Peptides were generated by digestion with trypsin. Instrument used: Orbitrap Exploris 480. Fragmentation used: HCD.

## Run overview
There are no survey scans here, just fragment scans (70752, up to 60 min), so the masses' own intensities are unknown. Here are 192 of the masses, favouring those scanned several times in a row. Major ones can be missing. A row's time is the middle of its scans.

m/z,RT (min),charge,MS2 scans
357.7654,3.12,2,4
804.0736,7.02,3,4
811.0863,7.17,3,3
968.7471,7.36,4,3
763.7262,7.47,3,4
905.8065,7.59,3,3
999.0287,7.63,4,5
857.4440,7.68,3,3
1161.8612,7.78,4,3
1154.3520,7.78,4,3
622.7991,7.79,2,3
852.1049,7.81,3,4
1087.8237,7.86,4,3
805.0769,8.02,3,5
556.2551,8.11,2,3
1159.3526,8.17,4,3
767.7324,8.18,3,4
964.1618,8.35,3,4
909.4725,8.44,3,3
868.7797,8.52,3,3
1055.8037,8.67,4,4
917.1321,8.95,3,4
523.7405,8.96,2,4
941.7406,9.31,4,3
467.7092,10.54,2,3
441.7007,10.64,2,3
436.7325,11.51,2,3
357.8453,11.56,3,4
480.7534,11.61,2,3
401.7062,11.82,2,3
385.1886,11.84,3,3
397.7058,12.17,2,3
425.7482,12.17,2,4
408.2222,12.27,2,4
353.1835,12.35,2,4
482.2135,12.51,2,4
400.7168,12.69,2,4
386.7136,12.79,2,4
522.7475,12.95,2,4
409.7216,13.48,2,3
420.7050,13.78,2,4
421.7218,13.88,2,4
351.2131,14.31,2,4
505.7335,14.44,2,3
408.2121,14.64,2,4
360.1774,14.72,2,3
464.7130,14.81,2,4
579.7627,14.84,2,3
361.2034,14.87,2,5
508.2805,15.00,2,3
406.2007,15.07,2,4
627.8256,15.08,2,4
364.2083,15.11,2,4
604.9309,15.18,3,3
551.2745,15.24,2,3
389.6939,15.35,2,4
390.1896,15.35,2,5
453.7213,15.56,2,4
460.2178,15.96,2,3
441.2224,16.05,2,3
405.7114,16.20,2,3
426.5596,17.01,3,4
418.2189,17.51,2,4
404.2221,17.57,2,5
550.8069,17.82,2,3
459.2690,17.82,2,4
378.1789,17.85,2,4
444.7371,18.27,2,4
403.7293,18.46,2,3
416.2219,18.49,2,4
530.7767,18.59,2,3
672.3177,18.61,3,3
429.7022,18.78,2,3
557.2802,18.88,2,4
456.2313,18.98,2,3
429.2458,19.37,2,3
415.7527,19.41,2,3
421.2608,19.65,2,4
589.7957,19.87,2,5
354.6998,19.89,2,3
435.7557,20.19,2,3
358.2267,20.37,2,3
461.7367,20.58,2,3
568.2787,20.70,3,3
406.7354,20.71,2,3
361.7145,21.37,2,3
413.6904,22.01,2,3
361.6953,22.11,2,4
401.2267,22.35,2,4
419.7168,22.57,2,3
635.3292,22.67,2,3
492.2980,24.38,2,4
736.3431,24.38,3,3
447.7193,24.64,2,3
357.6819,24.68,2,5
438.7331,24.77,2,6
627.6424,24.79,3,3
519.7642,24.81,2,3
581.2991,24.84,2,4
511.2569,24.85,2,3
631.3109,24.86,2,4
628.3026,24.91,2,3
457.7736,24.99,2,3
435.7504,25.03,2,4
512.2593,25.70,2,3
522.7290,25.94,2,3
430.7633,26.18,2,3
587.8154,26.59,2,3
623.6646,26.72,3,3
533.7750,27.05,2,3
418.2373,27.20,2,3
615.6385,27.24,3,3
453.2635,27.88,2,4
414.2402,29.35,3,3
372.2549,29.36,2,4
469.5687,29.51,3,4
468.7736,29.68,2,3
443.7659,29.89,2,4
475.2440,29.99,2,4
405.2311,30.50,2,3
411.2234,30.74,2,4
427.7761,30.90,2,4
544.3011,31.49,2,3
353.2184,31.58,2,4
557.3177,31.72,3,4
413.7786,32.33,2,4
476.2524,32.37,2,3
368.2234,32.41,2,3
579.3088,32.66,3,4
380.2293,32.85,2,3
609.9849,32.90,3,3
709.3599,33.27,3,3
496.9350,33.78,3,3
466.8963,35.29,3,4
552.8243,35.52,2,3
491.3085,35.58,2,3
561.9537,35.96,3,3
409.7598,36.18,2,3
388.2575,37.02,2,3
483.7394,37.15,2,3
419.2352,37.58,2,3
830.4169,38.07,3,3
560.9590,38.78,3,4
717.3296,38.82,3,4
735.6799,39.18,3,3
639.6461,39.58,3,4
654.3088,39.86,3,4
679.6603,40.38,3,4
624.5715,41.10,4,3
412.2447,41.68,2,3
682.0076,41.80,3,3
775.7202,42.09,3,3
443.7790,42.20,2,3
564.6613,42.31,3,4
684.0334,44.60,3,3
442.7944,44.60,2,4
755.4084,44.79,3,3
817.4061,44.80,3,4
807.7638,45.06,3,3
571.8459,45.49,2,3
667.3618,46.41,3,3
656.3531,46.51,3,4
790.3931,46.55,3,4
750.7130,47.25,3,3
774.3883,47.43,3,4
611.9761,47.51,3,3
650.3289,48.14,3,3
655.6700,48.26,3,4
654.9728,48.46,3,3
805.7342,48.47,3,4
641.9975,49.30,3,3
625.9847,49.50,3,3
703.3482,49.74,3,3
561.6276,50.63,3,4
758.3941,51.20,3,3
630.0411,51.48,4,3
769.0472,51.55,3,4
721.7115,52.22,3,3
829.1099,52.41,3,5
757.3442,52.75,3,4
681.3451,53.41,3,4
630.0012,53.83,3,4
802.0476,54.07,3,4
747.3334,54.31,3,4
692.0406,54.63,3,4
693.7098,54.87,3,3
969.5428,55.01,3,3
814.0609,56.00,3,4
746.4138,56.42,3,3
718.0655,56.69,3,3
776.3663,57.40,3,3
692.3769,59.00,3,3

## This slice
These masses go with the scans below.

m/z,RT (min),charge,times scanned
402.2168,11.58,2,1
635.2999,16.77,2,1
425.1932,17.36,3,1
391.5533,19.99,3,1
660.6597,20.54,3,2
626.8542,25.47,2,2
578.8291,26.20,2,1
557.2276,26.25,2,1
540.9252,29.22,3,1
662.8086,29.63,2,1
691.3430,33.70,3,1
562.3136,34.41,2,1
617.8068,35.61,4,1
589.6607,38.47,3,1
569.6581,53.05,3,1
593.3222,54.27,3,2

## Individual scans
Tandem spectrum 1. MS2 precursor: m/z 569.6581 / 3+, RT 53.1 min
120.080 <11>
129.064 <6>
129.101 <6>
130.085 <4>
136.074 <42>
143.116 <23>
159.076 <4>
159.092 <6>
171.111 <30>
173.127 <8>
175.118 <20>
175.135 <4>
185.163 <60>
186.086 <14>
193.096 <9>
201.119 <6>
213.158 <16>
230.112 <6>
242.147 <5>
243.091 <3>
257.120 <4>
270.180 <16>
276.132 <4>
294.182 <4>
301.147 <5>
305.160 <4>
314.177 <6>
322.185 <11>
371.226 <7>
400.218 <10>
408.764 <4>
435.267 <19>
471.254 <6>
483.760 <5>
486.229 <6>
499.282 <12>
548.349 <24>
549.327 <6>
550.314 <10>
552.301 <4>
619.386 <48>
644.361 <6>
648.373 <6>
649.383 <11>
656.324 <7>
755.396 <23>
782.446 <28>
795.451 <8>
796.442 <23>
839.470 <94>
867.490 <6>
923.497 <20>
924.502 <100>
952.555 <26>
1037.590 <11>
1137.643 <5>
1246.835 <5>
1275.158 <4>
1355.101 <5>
Fragment assignments: 839.470 is y7, 619.386 is y5, 136.074 is immonium Y, 171.111 is b2, 782.446 is y6, 952.555 is y8, 548.349 is y4, 755.396 is b9, 143.116 is a2, 175.118 is y1, 435.267 is y3, 270.180 is b3, 186.086 is GQ internal, 499.282 is b6, 120.080 is immonium F, 322.185 is y2, 173.127 is VT-CO internal, 371.226 is b4, 129.064 is GA internal, 230.112 is TGA internal, 201.119 is VT internal, 1137.643 is y10, 301.147 is TGAA internal, 242.147 is QI internal, 305.160 is y2-NH3, 257.120 is AGQ internal, 159.076 is TG internal
Match: VAVTGAAGQIGYALLFR (prob. 99%)

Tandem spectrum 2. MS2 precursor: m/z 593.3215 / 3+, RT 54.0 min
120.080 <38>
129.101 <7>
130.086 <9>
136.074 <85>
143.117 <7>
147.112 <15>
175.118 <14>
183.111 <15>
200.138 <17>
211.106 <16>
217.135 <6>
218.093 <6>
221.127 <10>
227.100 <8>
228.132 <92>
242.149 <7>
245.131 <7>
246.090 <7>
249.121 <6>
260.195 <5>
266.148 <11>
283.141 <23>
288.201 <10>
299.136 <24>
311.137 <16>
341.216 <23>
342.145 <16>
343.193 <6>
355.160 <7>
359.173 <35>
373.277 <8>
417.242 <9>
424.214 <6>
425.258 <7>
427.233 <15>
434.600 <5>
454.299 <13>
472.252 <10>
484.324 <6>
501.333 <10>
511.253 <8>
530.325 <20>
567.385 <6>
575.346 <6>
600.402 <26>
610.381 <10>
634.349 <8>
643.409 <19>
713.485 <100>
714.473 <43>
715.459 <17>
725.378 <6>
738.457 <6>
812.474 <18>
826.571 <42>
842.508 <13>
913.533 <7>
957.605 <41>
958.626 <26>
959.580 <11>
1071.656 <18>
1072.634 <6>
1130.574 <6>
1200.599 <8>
Fragment assignments: 136.074 is immonium Y, 120.080 is immonium F, 283.141 is a2, 530.325 is y4, 643.409 is y5, 311.137 is b2, 175.118 is y1, 842.508 is y7, 288.201 is y2, 417.242 is y3, 511.253 is b4, 634.349 is y11²⁺, 913.533 is y8, 355.160 is PEQ internal
Match: YFLSPEQAQAILELR (prob. 99%)
Likely co-fragmented peptide: LNMILVQILK (2+), giving 147.112 is y1, 228.132 is b2, 260.195 is y2, 359.173 is b3, 373.277 is y3, 472.252 is b4, 501.333 is y4, 600.402 is y5, 713.485 is y6, 826.571 is y7, 957.605 is y8, 1071.656 is y9

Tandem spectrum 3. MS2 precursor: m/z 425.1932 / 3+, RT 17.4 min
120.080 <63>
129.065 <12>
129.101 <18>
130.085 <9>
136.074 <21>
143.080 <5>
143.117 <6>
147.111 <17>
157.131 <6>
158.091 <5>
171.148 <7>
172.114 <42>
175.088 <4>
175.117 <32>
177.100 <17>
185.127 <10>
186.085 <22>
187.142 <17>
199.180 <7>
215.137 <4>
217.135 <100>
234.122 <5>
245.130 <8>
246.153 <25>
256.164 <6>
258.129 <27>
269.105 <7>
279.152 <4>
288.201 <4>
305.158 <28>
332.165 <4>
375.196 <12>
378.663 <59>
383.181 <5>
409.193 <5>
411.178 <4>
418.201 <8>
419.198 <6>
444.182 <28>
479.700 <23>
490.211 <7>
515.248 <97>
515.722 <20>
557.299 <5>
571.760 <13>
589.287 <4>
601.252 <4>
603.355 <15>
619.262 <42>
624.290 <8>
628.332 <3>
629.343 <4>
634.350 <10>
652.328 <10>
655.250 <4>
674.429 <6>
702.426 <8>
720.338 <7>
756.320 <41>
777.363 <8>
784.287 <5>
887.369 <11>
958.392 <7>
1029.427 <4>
Fragment assignments: 217.135 is a2, 378.663 is y6²⁺, 619.262 is y5, 756.320 is y6, 175.117 is y1, 444.182 is y7²⁺, 246.153 is y2, 479.700 is y8²⁺, 571.760 is y10²⁺, 375.196 is y3, 887.369 is y7, 185.127 is IA internal, 245.130 is b2, 269.105 is MH internal, 958.392 is y8, 256.164 is IAA internal, 157.131 is IA-CO internal, 158.091 is y1-NH3, 143.080 is AA internal, 411.178 is AAMH internal, 601.252 is y5-H2O, 1029.427 is y9
Match: MIAAMHEDEAR (prob. 99%)

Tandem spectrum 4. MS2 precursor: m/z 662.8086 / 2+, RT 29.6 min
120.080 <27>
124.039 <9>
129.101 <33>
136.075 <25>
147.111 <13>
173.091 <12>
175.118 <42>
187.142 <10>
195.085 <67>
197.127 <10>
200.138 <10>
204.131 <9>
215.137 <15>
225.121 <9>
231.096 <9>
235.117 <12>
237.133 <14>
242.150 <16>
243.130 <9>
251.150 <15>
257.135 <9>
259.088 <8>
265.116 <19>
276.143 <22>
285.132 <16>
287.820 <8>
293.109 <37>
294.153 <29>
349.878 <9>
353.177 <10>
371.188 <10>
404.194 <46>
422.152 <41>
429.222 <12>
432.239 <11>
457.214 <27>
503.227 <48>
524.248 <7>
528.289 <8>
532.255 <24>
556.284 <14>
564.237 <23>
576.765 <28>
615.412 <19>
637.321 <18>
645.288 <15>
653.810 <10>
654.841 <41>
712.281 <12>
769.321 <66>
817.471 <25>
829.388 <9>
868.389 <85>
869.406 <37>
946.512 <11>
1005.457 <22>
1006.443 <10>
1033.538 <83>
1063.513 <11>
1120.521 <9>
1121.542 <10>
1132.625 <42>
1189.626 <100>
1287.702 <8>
Fragment assignments: 868.389 is y7, 769.321 is y6, 503.227 is y8²⁺, 175.118 is y1, 576.765 is y9²⁺, 120.080 is immonium F, 457.214 is b4, 1005.457 is y8, 556.284 is b5, 429.222 is a4, 173.091 is b2, 653.810 is parent-H2O²⁺, 528.289 is a5
Match: TAFHVTC(cam)AFDR (prob. 98%)

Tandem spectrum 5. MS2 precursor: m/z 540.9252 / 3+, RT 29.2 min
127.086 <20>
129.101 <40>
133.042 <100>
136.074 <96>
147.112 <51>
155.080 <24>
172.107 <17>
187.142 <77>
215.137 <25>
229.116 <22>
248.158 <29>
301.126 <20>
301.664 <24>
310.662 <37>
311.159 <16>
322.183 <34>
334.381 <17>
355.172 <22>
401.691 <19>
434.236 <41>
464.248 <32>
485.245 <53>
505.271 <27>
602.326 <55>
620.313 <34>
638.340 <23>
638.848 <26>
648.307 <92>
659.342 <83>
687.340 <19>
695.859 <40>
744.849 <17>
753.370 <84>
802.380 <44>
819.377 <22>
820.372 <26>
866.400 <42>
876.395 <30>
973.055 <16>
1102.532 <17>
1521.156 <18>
Fragment assignments: 133.042 is immonium C(cam), 136.074 is immonium Y, 648.307 is b5, 659.342 is y6, 602.326 is y5, 485.245 is b4, 147.112 is y1, 802.380 is b7, 434.236 is y3, 129.101 is y1-H2O, 620.313 is a5, 322.183 is b3, 876.395 is y8, 248.158 is y2, 505.271 is y4, 155.080 is PG internal, 301.664 is y5²⁺, 819.377 is y7, 355.172 is PAW internal, 127.086 is PG-CO internal, 301.126 is HY internal, 401.691 is b7²⁺
Match: LAHYYPGC(cam)GPAWTK (prob. 99%)

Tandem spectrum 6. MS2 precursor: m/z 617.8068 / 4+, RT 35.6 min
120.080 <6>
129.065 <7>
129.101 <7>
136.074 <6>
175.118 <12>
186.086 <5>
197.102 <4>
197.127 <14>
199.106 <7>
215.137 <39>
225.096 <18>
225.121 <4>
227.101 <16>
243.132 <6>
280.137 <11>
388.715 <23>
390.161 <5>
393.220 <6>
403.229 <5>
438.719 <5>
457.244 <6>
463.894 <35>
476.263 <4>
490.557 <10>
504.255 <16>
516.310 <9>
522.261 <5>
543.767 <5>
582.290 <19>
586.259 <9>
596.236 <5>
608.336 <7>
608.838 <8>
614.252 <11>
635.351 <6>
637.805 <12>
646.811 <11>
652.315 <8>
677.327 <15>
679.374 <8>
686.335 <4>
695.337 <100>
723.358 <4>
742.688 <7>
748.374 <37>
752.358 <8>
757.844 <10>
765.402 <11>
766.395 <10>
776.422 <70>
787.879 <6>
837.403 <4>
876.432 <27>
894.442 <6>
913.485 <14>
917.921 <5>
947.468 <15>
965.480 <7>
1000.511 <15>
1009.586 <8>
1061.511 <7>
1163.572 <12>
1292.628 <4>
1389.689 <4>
Fragment assignments: 695.337 is y11²⁺, 776.422 is y6, 215.137 is a2, 748.374 is b7-H2O, 463.894 is y11³⁺, 876.432 is b8-H2O, 388.715 is y6²⁺, 582.290 is y9²⁺, 225.096 is SH internal, 227.101 is PE internal, 504.255 is b5-H2O, 1000.511 is y8, 947.468 is b9-H2O, 913.485 is y7, 175.118 is y1, 1163.572 is y9, 637.805 is y10-H2O²⁺, 614.252 is PEYSH internal, 646.811 is y10²⁺, 280.137 is AAH internal, 516.310 is y4, 752.358 is y12²⁺, 679.374 is y5, 742.688 is y19³⁺, 965.480 is b9, 199.106 is PE-CO internal, 1061.511 is b10-H2O, 635.351 is b6, 243.132 is b2, 393.220 is IAAH internal, 136.074 is immonium Y, 787.879 is y13²⁺, 457.244 is y7²⁺, 894.442 is b8, 522.261 is b5, 390.161 is PEY internal, 438.719 is b8-H2O²⁺, 186.086 is AN internal, 403.229 is y3, 225.121 is b2-H2O, 686.335 is y11-H2O²⁺, 1292.628 is y10, 197.102 is SH-CO internal
Match: EIAAHLMQANPEYSHPYLVER (prob. 99%)

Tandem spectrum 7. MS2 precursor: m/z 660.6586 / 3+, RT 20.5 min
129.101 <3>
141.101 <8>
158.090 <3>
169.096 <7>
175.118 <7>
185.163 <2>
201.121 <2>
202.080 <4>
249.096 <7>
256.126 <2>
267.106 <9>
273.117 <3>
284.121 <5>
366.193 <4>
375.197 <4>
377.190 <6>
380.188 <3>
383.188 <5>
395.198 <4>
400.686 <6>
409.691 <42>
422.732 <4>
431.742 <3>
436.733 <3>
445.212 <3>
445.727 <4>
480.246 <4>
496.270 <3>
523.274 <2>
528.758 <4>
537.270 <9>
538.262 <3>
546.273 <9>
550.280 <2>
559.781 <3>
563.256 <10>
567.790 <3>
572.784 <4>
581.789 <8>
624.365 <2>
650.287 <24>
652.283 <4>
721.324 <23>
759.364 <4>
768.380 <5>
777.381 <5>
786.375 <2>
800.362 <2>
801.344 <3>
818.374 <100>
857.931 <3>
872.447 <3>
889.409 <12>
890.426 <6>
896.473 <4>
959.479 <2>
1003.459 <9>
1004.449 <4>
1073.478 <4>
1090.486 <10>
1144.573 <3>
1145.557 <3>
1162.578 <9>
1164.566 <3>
Fragment assignments: 818.374 is y8, 409.691 is y8²⁺, 650.287 is y6, 721.324 is y7, 889.409 is y9, 1090.486 is y11, 1003.459 is y10, 267.106 is b2, 546.273 is b10²⁺, 537.270 is b10-H2O²⁺, 1162.578 is b11, 141.101 is AP-CO internal, 581.789 is b11²⁺, 169.096 is AP internal, 249.096 is b2-H2O, 175.118 is y1, 377.190 is y3, 400.686 is y8-H2O²⁺, 284.121 is PGE internal, 777.381 is b7, 383.188 is PGEV internal, 572.784 is b11-H2O²⁺, 202.080 is SN internal, 759.364 is b7-H2O, 480.246 is b9-H2O²⁺, 395.198 is b3, 158.090 is y1-NH3, 801.344 is y8-NH3, 436.733 is b8-H2O²⁺, 273.117 is SNA internal, 380.188 is b7-H2O²⁺, 1145.557 is b11-NH3, 1144.573 is b11-H2O, 872.447 is b8-H2O, 445.212 is y9²⁺, 496.270 is PGEVL internal, 959.479 is b9-H2O, 800.362 is y8-H2O, 201.121 is LS internal
Match: EHKPGEVLSNAPAGSEMAR (prob. 99%)

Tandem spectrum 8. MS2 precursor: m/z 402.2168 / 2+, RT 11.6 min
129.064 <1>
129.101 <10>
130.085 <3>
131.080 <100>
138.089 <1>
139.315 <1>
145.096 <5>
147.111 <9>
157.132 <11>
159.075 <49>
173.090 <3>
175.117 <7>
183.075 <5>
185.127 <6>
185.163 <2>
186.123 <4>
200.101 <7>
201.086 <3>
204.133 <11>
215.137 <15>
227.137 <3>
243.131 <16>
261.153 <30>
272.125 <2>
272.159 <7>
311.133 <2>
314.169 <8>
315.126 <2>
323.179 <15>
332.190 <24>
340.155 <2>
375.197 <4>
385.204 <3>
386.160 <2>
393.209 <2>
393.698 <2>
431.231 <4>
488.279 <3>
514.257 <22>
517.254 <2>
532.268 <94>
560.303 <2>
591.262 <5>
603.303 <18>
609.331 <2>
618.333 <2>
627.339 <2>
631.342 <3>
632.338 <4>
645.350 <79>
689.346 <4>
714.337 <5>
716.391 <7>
Fragment assignments: 131.080 is a2, 532.268 is y6, 645.350 is y7, 159.075 is b2, 261.153 is y3, 332.190 is y4, 514.257 is y6-H2O, 243.131 is IE internal, 215.137 is IE-CO internal, 323.179 is y7²⁺, 157.132 is AI-CO internal, 204.133 is y2, 129.101 is y1-H2O, 147.111 is y1, 314.169 is AIE internal, 272.159 is b3, 200.101 is AAG internal, 716.391 is y8, 185.127 is AI internal, 183.075 is EA-H2O internal, 186.123 is y2-H2O, 130.085 is y1-NH3, 173.090 is EA-CO internal, 385.204 is AIEA internal, 201.086 is EA internal, 393.209 is parent-H2O²⁺, 627.339 is y7-H2O, 393.698 is parent-NH3²⁺, 129.064 is AG internal
Match: SAIEAAGGK (prob. 99%)

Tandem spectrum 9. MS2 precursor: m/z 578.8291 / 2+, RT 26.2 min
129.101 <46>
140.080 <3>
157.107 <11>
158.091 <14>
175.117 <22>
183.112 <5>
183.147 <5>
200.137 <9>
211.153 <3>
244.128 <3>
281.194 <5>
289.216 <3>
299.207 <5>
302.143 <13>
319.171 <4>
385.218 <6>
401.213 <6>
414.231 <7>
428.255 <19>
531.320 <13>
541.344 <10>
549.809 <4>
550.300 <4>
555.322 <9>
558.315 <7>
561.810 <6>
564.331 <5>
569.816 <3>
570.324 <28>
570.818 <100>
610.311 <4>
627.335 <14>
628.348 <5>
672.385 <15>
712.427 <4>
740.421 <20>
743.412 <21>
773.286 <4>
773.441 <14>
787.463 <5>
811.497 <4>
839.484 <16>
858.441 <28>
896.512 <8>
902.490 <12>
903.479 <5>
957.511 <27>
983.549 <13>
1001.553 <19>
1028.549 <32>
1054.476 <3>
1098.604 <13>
Fragment assignments: 1028.549 is y10, 858.441 is y8, 957.511 is y9, 175.117 is y1, 743.412 is y7, 428.255 is y4, 672.385 is y6, 158.091 is y1-NH3, 157.107 is y1-H2O, 541.344 is y5, 200.137 is b2, 414.231 is b4, 299.207 is b3, 281.194 is b3-H2O, 183.112 is b2-NH3, 569.816 is parent-H2O²⁺
Match: KAVDAMIPVGR (prob. 99%)

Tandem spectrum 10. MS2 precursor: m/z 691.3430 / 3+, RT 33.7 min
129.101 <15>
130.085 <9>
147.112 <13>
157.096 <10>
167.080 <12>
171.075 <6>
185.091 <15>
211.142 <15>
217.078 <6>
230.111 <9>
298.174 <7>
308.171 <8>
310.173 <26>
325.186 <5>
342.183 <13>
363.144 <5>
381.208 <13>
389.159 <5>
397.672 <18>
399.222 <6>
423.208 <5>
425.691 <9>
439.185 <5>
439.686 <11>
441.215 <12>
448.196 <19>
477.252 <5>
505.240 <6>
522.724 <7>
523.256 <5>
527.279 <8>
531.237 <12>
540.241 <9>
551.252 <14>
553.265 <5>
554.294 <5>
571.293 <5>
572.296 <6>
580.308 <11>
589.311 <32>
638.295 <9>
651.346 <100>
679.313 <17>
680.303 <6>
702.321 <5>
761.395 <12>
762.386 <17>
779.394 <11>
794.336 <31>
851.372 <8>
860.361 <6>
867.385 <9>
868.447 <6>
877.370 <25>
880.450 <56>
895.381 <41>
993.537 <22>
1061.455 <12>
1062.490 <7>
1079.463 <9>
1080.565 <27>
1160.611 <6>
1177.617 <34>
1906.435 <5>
Fragment assignments: 651.346 is y5, 880.450 is y7, 895.381 is b8, 1177.617 is y10, 589.311 is y10²⁺, 794.336 is b7, 1080.565 is y9, 310.173 is y2, 877.370 is b8-H2O, 993.537 is y8, 448.196 is b8²⁺, 397.672 is b7²⁺, 762.386 is y6-NH3, 679.313 is b6, 185.091 is PS internal, 211.142 is PL internal, 129.101 is y1-H2O, 551.252 is b5, 147.112 is y1, 342.183 is PLM internal, 1061.455 is b10-H2O, 441.215 is y3, 167.080 is PS-H2O internal, 531.237 is b10-H2O²⁺, 439.686 is b8-NH3²⁺, 580.308 is y10-H2O²⁺, 157.096 is PS-CO internal, 1079.463 is b10, 540.241 is b10²⁺, 130.085 is y1-NH3, 638.295 is b12-H2O²⁺, 230.111 is TQ internal, 867.385 is a8, 308.171 is b3, 527.279 is PSLTQ internal, 298.174 is PSL internal, 217.078 is DT internal, 505.240 is PLMY internal, 399.222 is TPSL internal, 702.321 is b13-H2O²⁺, 554.294 is y4, 389.159 is b7-NH3²⁺, 439.185 is b8-H2O²⁺, 523.256 is a5
Match: LGHNEQDTPSLTQPLMYK (prob. 99%)

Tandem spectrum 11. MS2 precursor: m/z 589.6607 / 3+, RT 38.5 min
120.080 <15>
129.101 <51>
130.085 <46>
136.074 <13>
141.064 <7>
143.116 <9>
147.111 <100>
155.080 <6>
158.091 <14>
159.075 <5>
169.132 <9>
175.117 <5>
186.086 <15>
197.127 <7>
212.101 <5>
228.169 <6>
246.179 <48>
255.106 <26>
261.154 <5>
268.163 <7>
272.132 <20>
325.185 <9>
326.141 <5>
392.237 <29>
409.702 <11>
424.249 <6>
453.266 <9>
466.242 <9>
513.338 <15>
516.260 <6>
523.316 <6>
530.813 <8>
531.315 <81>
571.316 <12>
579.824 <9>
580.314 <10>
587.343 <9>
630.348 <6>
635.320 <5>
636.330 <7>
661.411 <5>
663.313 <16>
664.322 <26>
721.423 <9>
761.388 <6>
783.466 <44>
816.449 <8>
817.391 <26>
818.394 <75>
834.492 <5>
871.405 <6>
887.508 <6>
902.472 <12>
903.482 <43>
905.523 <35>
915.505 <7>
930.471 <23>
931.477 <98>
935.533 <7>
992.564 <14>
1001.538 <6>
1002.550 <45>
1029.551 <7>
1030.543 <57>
Fragment assignments: 147.111 is y1, 129.101 is y1-H2O, 130.085 is y1-NH3, 783.466 is y7, 392.237 is y7²⁺, 587.343 is y5, 325.185 is PVQ internal, 268.163 is GIP internal, 141.064 is b2-H2O, 871.405 is b10, 424.249 is PVQV internal, 523.316 is PVQVV internal, 159.075 is b2, 212.101 is b3-H2O, 261.154 is y2
Match: GTAAEIEAAGIPVQVVNK (prob. 85%) or anything else (prob. 15%)

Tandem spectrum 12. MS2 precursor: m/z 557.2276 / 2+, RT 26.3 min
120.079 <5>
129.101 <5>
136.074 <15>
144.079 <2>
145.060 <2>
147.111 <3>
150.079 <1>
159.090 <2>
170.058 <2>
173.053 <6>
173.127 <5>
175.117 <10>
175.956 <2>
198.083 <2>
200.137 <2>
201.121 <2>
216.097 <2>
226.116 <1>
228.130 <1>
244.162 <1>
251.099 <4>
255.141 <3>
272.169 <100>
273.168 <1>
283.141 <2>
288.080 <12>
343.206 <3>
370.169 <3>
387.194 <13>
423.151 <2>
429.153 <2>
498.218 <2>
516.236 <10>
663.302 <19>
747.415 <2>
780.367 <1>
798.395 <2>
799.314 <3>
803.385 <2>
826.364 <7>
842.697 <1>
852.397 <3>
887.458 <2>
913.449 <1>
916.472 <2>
Fragment assignments: 663.302 is y5, 136.074 is immonium Y, 387.194 is y3, 288.080 is b3, 516.236 is y4, 175.117 is y1, 826.364 is y6, 173.053 is b2, 120.079 is immonium F, 370.169 is y3-NH3, 145.060 is a2
Match: DGDYFEPDR (prob. 95%) or DGDYFEDPR (prob. 5%)
These differ by one swap of neighbours.

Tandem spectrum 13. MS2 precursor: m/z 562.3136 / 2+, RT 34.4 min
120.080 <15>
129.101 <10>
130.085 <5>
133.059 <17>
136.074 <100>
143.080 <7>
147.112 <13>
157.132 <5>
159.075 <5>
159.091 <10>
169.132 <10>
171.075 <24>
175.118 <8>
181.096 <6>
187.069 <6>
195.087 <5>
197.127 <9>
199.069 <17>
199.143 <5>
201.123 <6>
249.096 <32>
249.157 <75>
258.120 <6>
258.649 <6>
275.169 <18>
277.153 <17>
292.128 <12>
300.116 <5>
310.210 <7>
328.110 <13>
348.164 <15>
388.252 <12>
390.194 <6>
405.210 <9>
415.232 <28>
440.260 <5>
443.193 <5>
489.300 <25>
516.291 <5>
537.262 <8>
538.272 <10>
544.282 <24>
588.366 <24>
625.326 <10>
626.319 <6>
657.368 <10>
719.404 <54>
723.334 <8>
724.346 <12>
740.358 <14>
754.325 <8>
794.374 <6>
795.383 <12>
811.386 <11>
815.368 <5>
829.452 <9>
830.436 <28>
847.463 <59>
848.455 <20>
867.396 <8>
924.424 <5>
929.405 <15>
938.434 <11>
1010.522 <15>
Fragment assignments: 136.074 is immonium Y, 249.157 is a2, 847.463 is y8, 719.404 is y7, 415.232 is y8-H2O²⁺, 830.436 is y8-NH3, 489.300 is y5, 588.366 is y6, 275.169 is y3, 277.153 is b2, 1010.522 is y9, 147.112 is y1, 388.252 is y4, 292.128 is YQ internal, 129.101 is y1-H2O, 405.210 is b3, 829.452 is y8-H2O, 201.123 is y2-NH3, 130.085 is y1-NH3
Match: LYQMVTLGAK (prob. 99%)

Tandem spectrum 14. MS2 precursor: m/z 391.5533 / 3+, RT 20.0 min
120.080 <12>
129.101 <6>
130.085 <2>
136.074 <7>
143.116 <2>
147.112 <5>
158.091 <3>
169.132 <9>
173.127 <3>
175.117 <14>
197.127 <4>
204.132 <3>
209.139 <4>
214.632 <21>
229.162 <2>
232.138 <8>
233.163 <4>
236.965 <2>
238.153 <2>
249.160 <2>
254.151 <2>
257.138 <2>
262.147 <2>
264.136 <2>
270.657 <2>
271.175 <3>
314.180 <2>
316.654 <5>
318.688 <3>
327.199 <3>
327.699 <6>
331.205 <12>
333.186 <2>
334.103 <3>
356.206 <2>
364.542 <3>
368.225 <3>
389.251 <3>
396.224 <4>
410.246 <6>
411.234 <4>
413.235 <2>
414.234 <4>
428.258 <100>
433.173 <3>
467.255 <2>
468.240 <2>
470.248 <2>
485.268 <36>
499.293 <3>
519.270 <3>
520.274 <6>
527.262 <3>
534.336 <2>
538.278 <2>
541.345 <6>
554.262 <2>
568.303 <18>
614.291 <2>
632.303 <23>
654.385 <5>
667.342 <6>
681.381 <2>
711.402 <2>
Relative to scan 9, the neutral mass is about 15.99 Da heavier. Shared peaks include scan 9's b4, y1, y4 and y5.
Fragment assignments: 428.258 is y4, 485.268 is b5, 632.303 is b6, 214.632 is y4²⁺, 568.303 is b6-CH4SO, 175.117 is y1, 331.205 is y3, 169.132 is PV-CO internal, 232.138 is y2, 541.345 is y5, 410.246 is y4-H2O, 316.654 is b6²⁺, 411.234 is y4-NH3, 414.234 is b4, 197.127 is PV internal, 396.224 is b4-H2O, 334.103 is DAM(ox) internal, 158.091 is y1-NH3, 433.173 is VDAM(ox) internal, 271.175 is y5²⁺, 467.255 is b5-H2O, 614.291 is b6-H2O, 314.180 is y3-NH3, 468.240 is b5-NH3
Match: KAVDAM(ox)IPVGR (prob. 99%)

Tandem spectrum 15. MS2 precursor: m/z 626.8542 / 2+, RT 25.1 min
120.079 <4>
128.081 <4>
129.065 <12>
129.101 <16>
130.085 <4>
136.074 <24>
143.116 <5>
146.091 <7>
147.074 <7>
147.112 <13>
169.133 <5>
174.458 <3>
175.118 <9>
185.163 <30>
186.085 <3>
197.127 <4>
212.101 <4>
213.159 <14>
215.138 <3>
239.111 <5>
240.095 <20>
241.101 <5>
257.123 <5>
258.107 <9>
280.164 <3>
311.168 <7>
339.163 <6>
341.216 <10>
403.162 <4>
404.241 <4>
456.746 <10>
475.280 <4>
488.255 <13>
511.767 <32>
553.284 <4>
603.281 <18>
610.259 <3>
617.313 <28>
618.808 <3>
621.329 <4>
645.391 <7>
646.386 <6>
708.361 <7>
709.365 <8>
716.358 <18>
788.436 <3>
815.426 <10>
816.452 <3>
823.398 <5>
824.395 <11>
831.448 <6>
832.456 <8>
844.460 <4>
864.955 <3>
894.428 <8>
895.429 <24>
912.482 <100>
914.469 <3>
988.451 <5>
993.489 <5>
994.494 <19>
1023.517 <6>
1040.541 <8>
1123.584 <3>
Fragment assignments: 912.482 is y8, 511.767 is y9-H2O²⁺, 185.163 is a2, 603.281 is y5, 716.358 is y6, 213.159 is b2, 488.255 is y4, 456.746 is y8²⁺, 815.426 is y7, 341.216 is b3, 175.118 is y1, 1040.541 is y9, 1023.517 is y9-NH3, 169.133 is PV-CO internal, 197.127 is PV internal
Match: LVQPVLDNQAR (prob. 99%)

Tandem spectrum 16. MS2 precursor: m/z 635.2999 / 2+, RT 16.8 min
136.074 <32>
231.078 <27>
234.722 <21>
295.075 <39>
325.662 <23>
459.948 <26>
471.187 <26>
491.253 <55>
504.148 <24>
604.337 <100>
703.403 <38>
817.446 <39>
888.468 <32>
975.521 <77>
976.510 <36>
Fragment assignments: 604.337 is y6, 975.521 is y10, 491.253 is y5, 817.446 is y8, 295.075 is b2, 703.403 is y7, 231.078 is b2-CH4SO
Match: M(ox)M(ox)SANVIATSGR (prob. 90%)

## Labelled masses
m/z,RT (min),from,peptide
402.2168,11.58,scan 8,SAIEAAGGK
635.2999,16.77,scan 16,M(ox)M(ox)SANVIATSGR
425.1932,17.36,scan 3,MIAAMHEDEAR
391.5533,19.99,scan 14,KAVDAM(ox)IPVGR
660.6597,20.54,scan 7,EHKPGEVLSNAPAGSEMAR
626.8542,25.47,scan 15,LVQPVLDNQAR
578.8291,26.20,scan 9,KAVDAMIPVGR
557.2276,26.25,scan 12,DGDYFEPDR
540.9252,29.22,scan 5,LAHYYPGC(cam)GPAWTK
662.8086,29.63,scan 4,TAFHVTC(cam)AFDR
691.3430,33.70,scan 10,LGHNEQDTPSLTQPLMYK
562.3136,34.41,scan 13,LYQMVTLGAK
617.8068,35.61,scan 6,EIAAHLMQANPEYSHPYLVER
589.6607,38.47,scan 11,GTAAEIEAAGIPVQVVNK
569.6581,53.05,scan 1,VAVTGAAGQIGYALLFR
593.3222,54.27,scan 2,YFLSPEQAQAILELR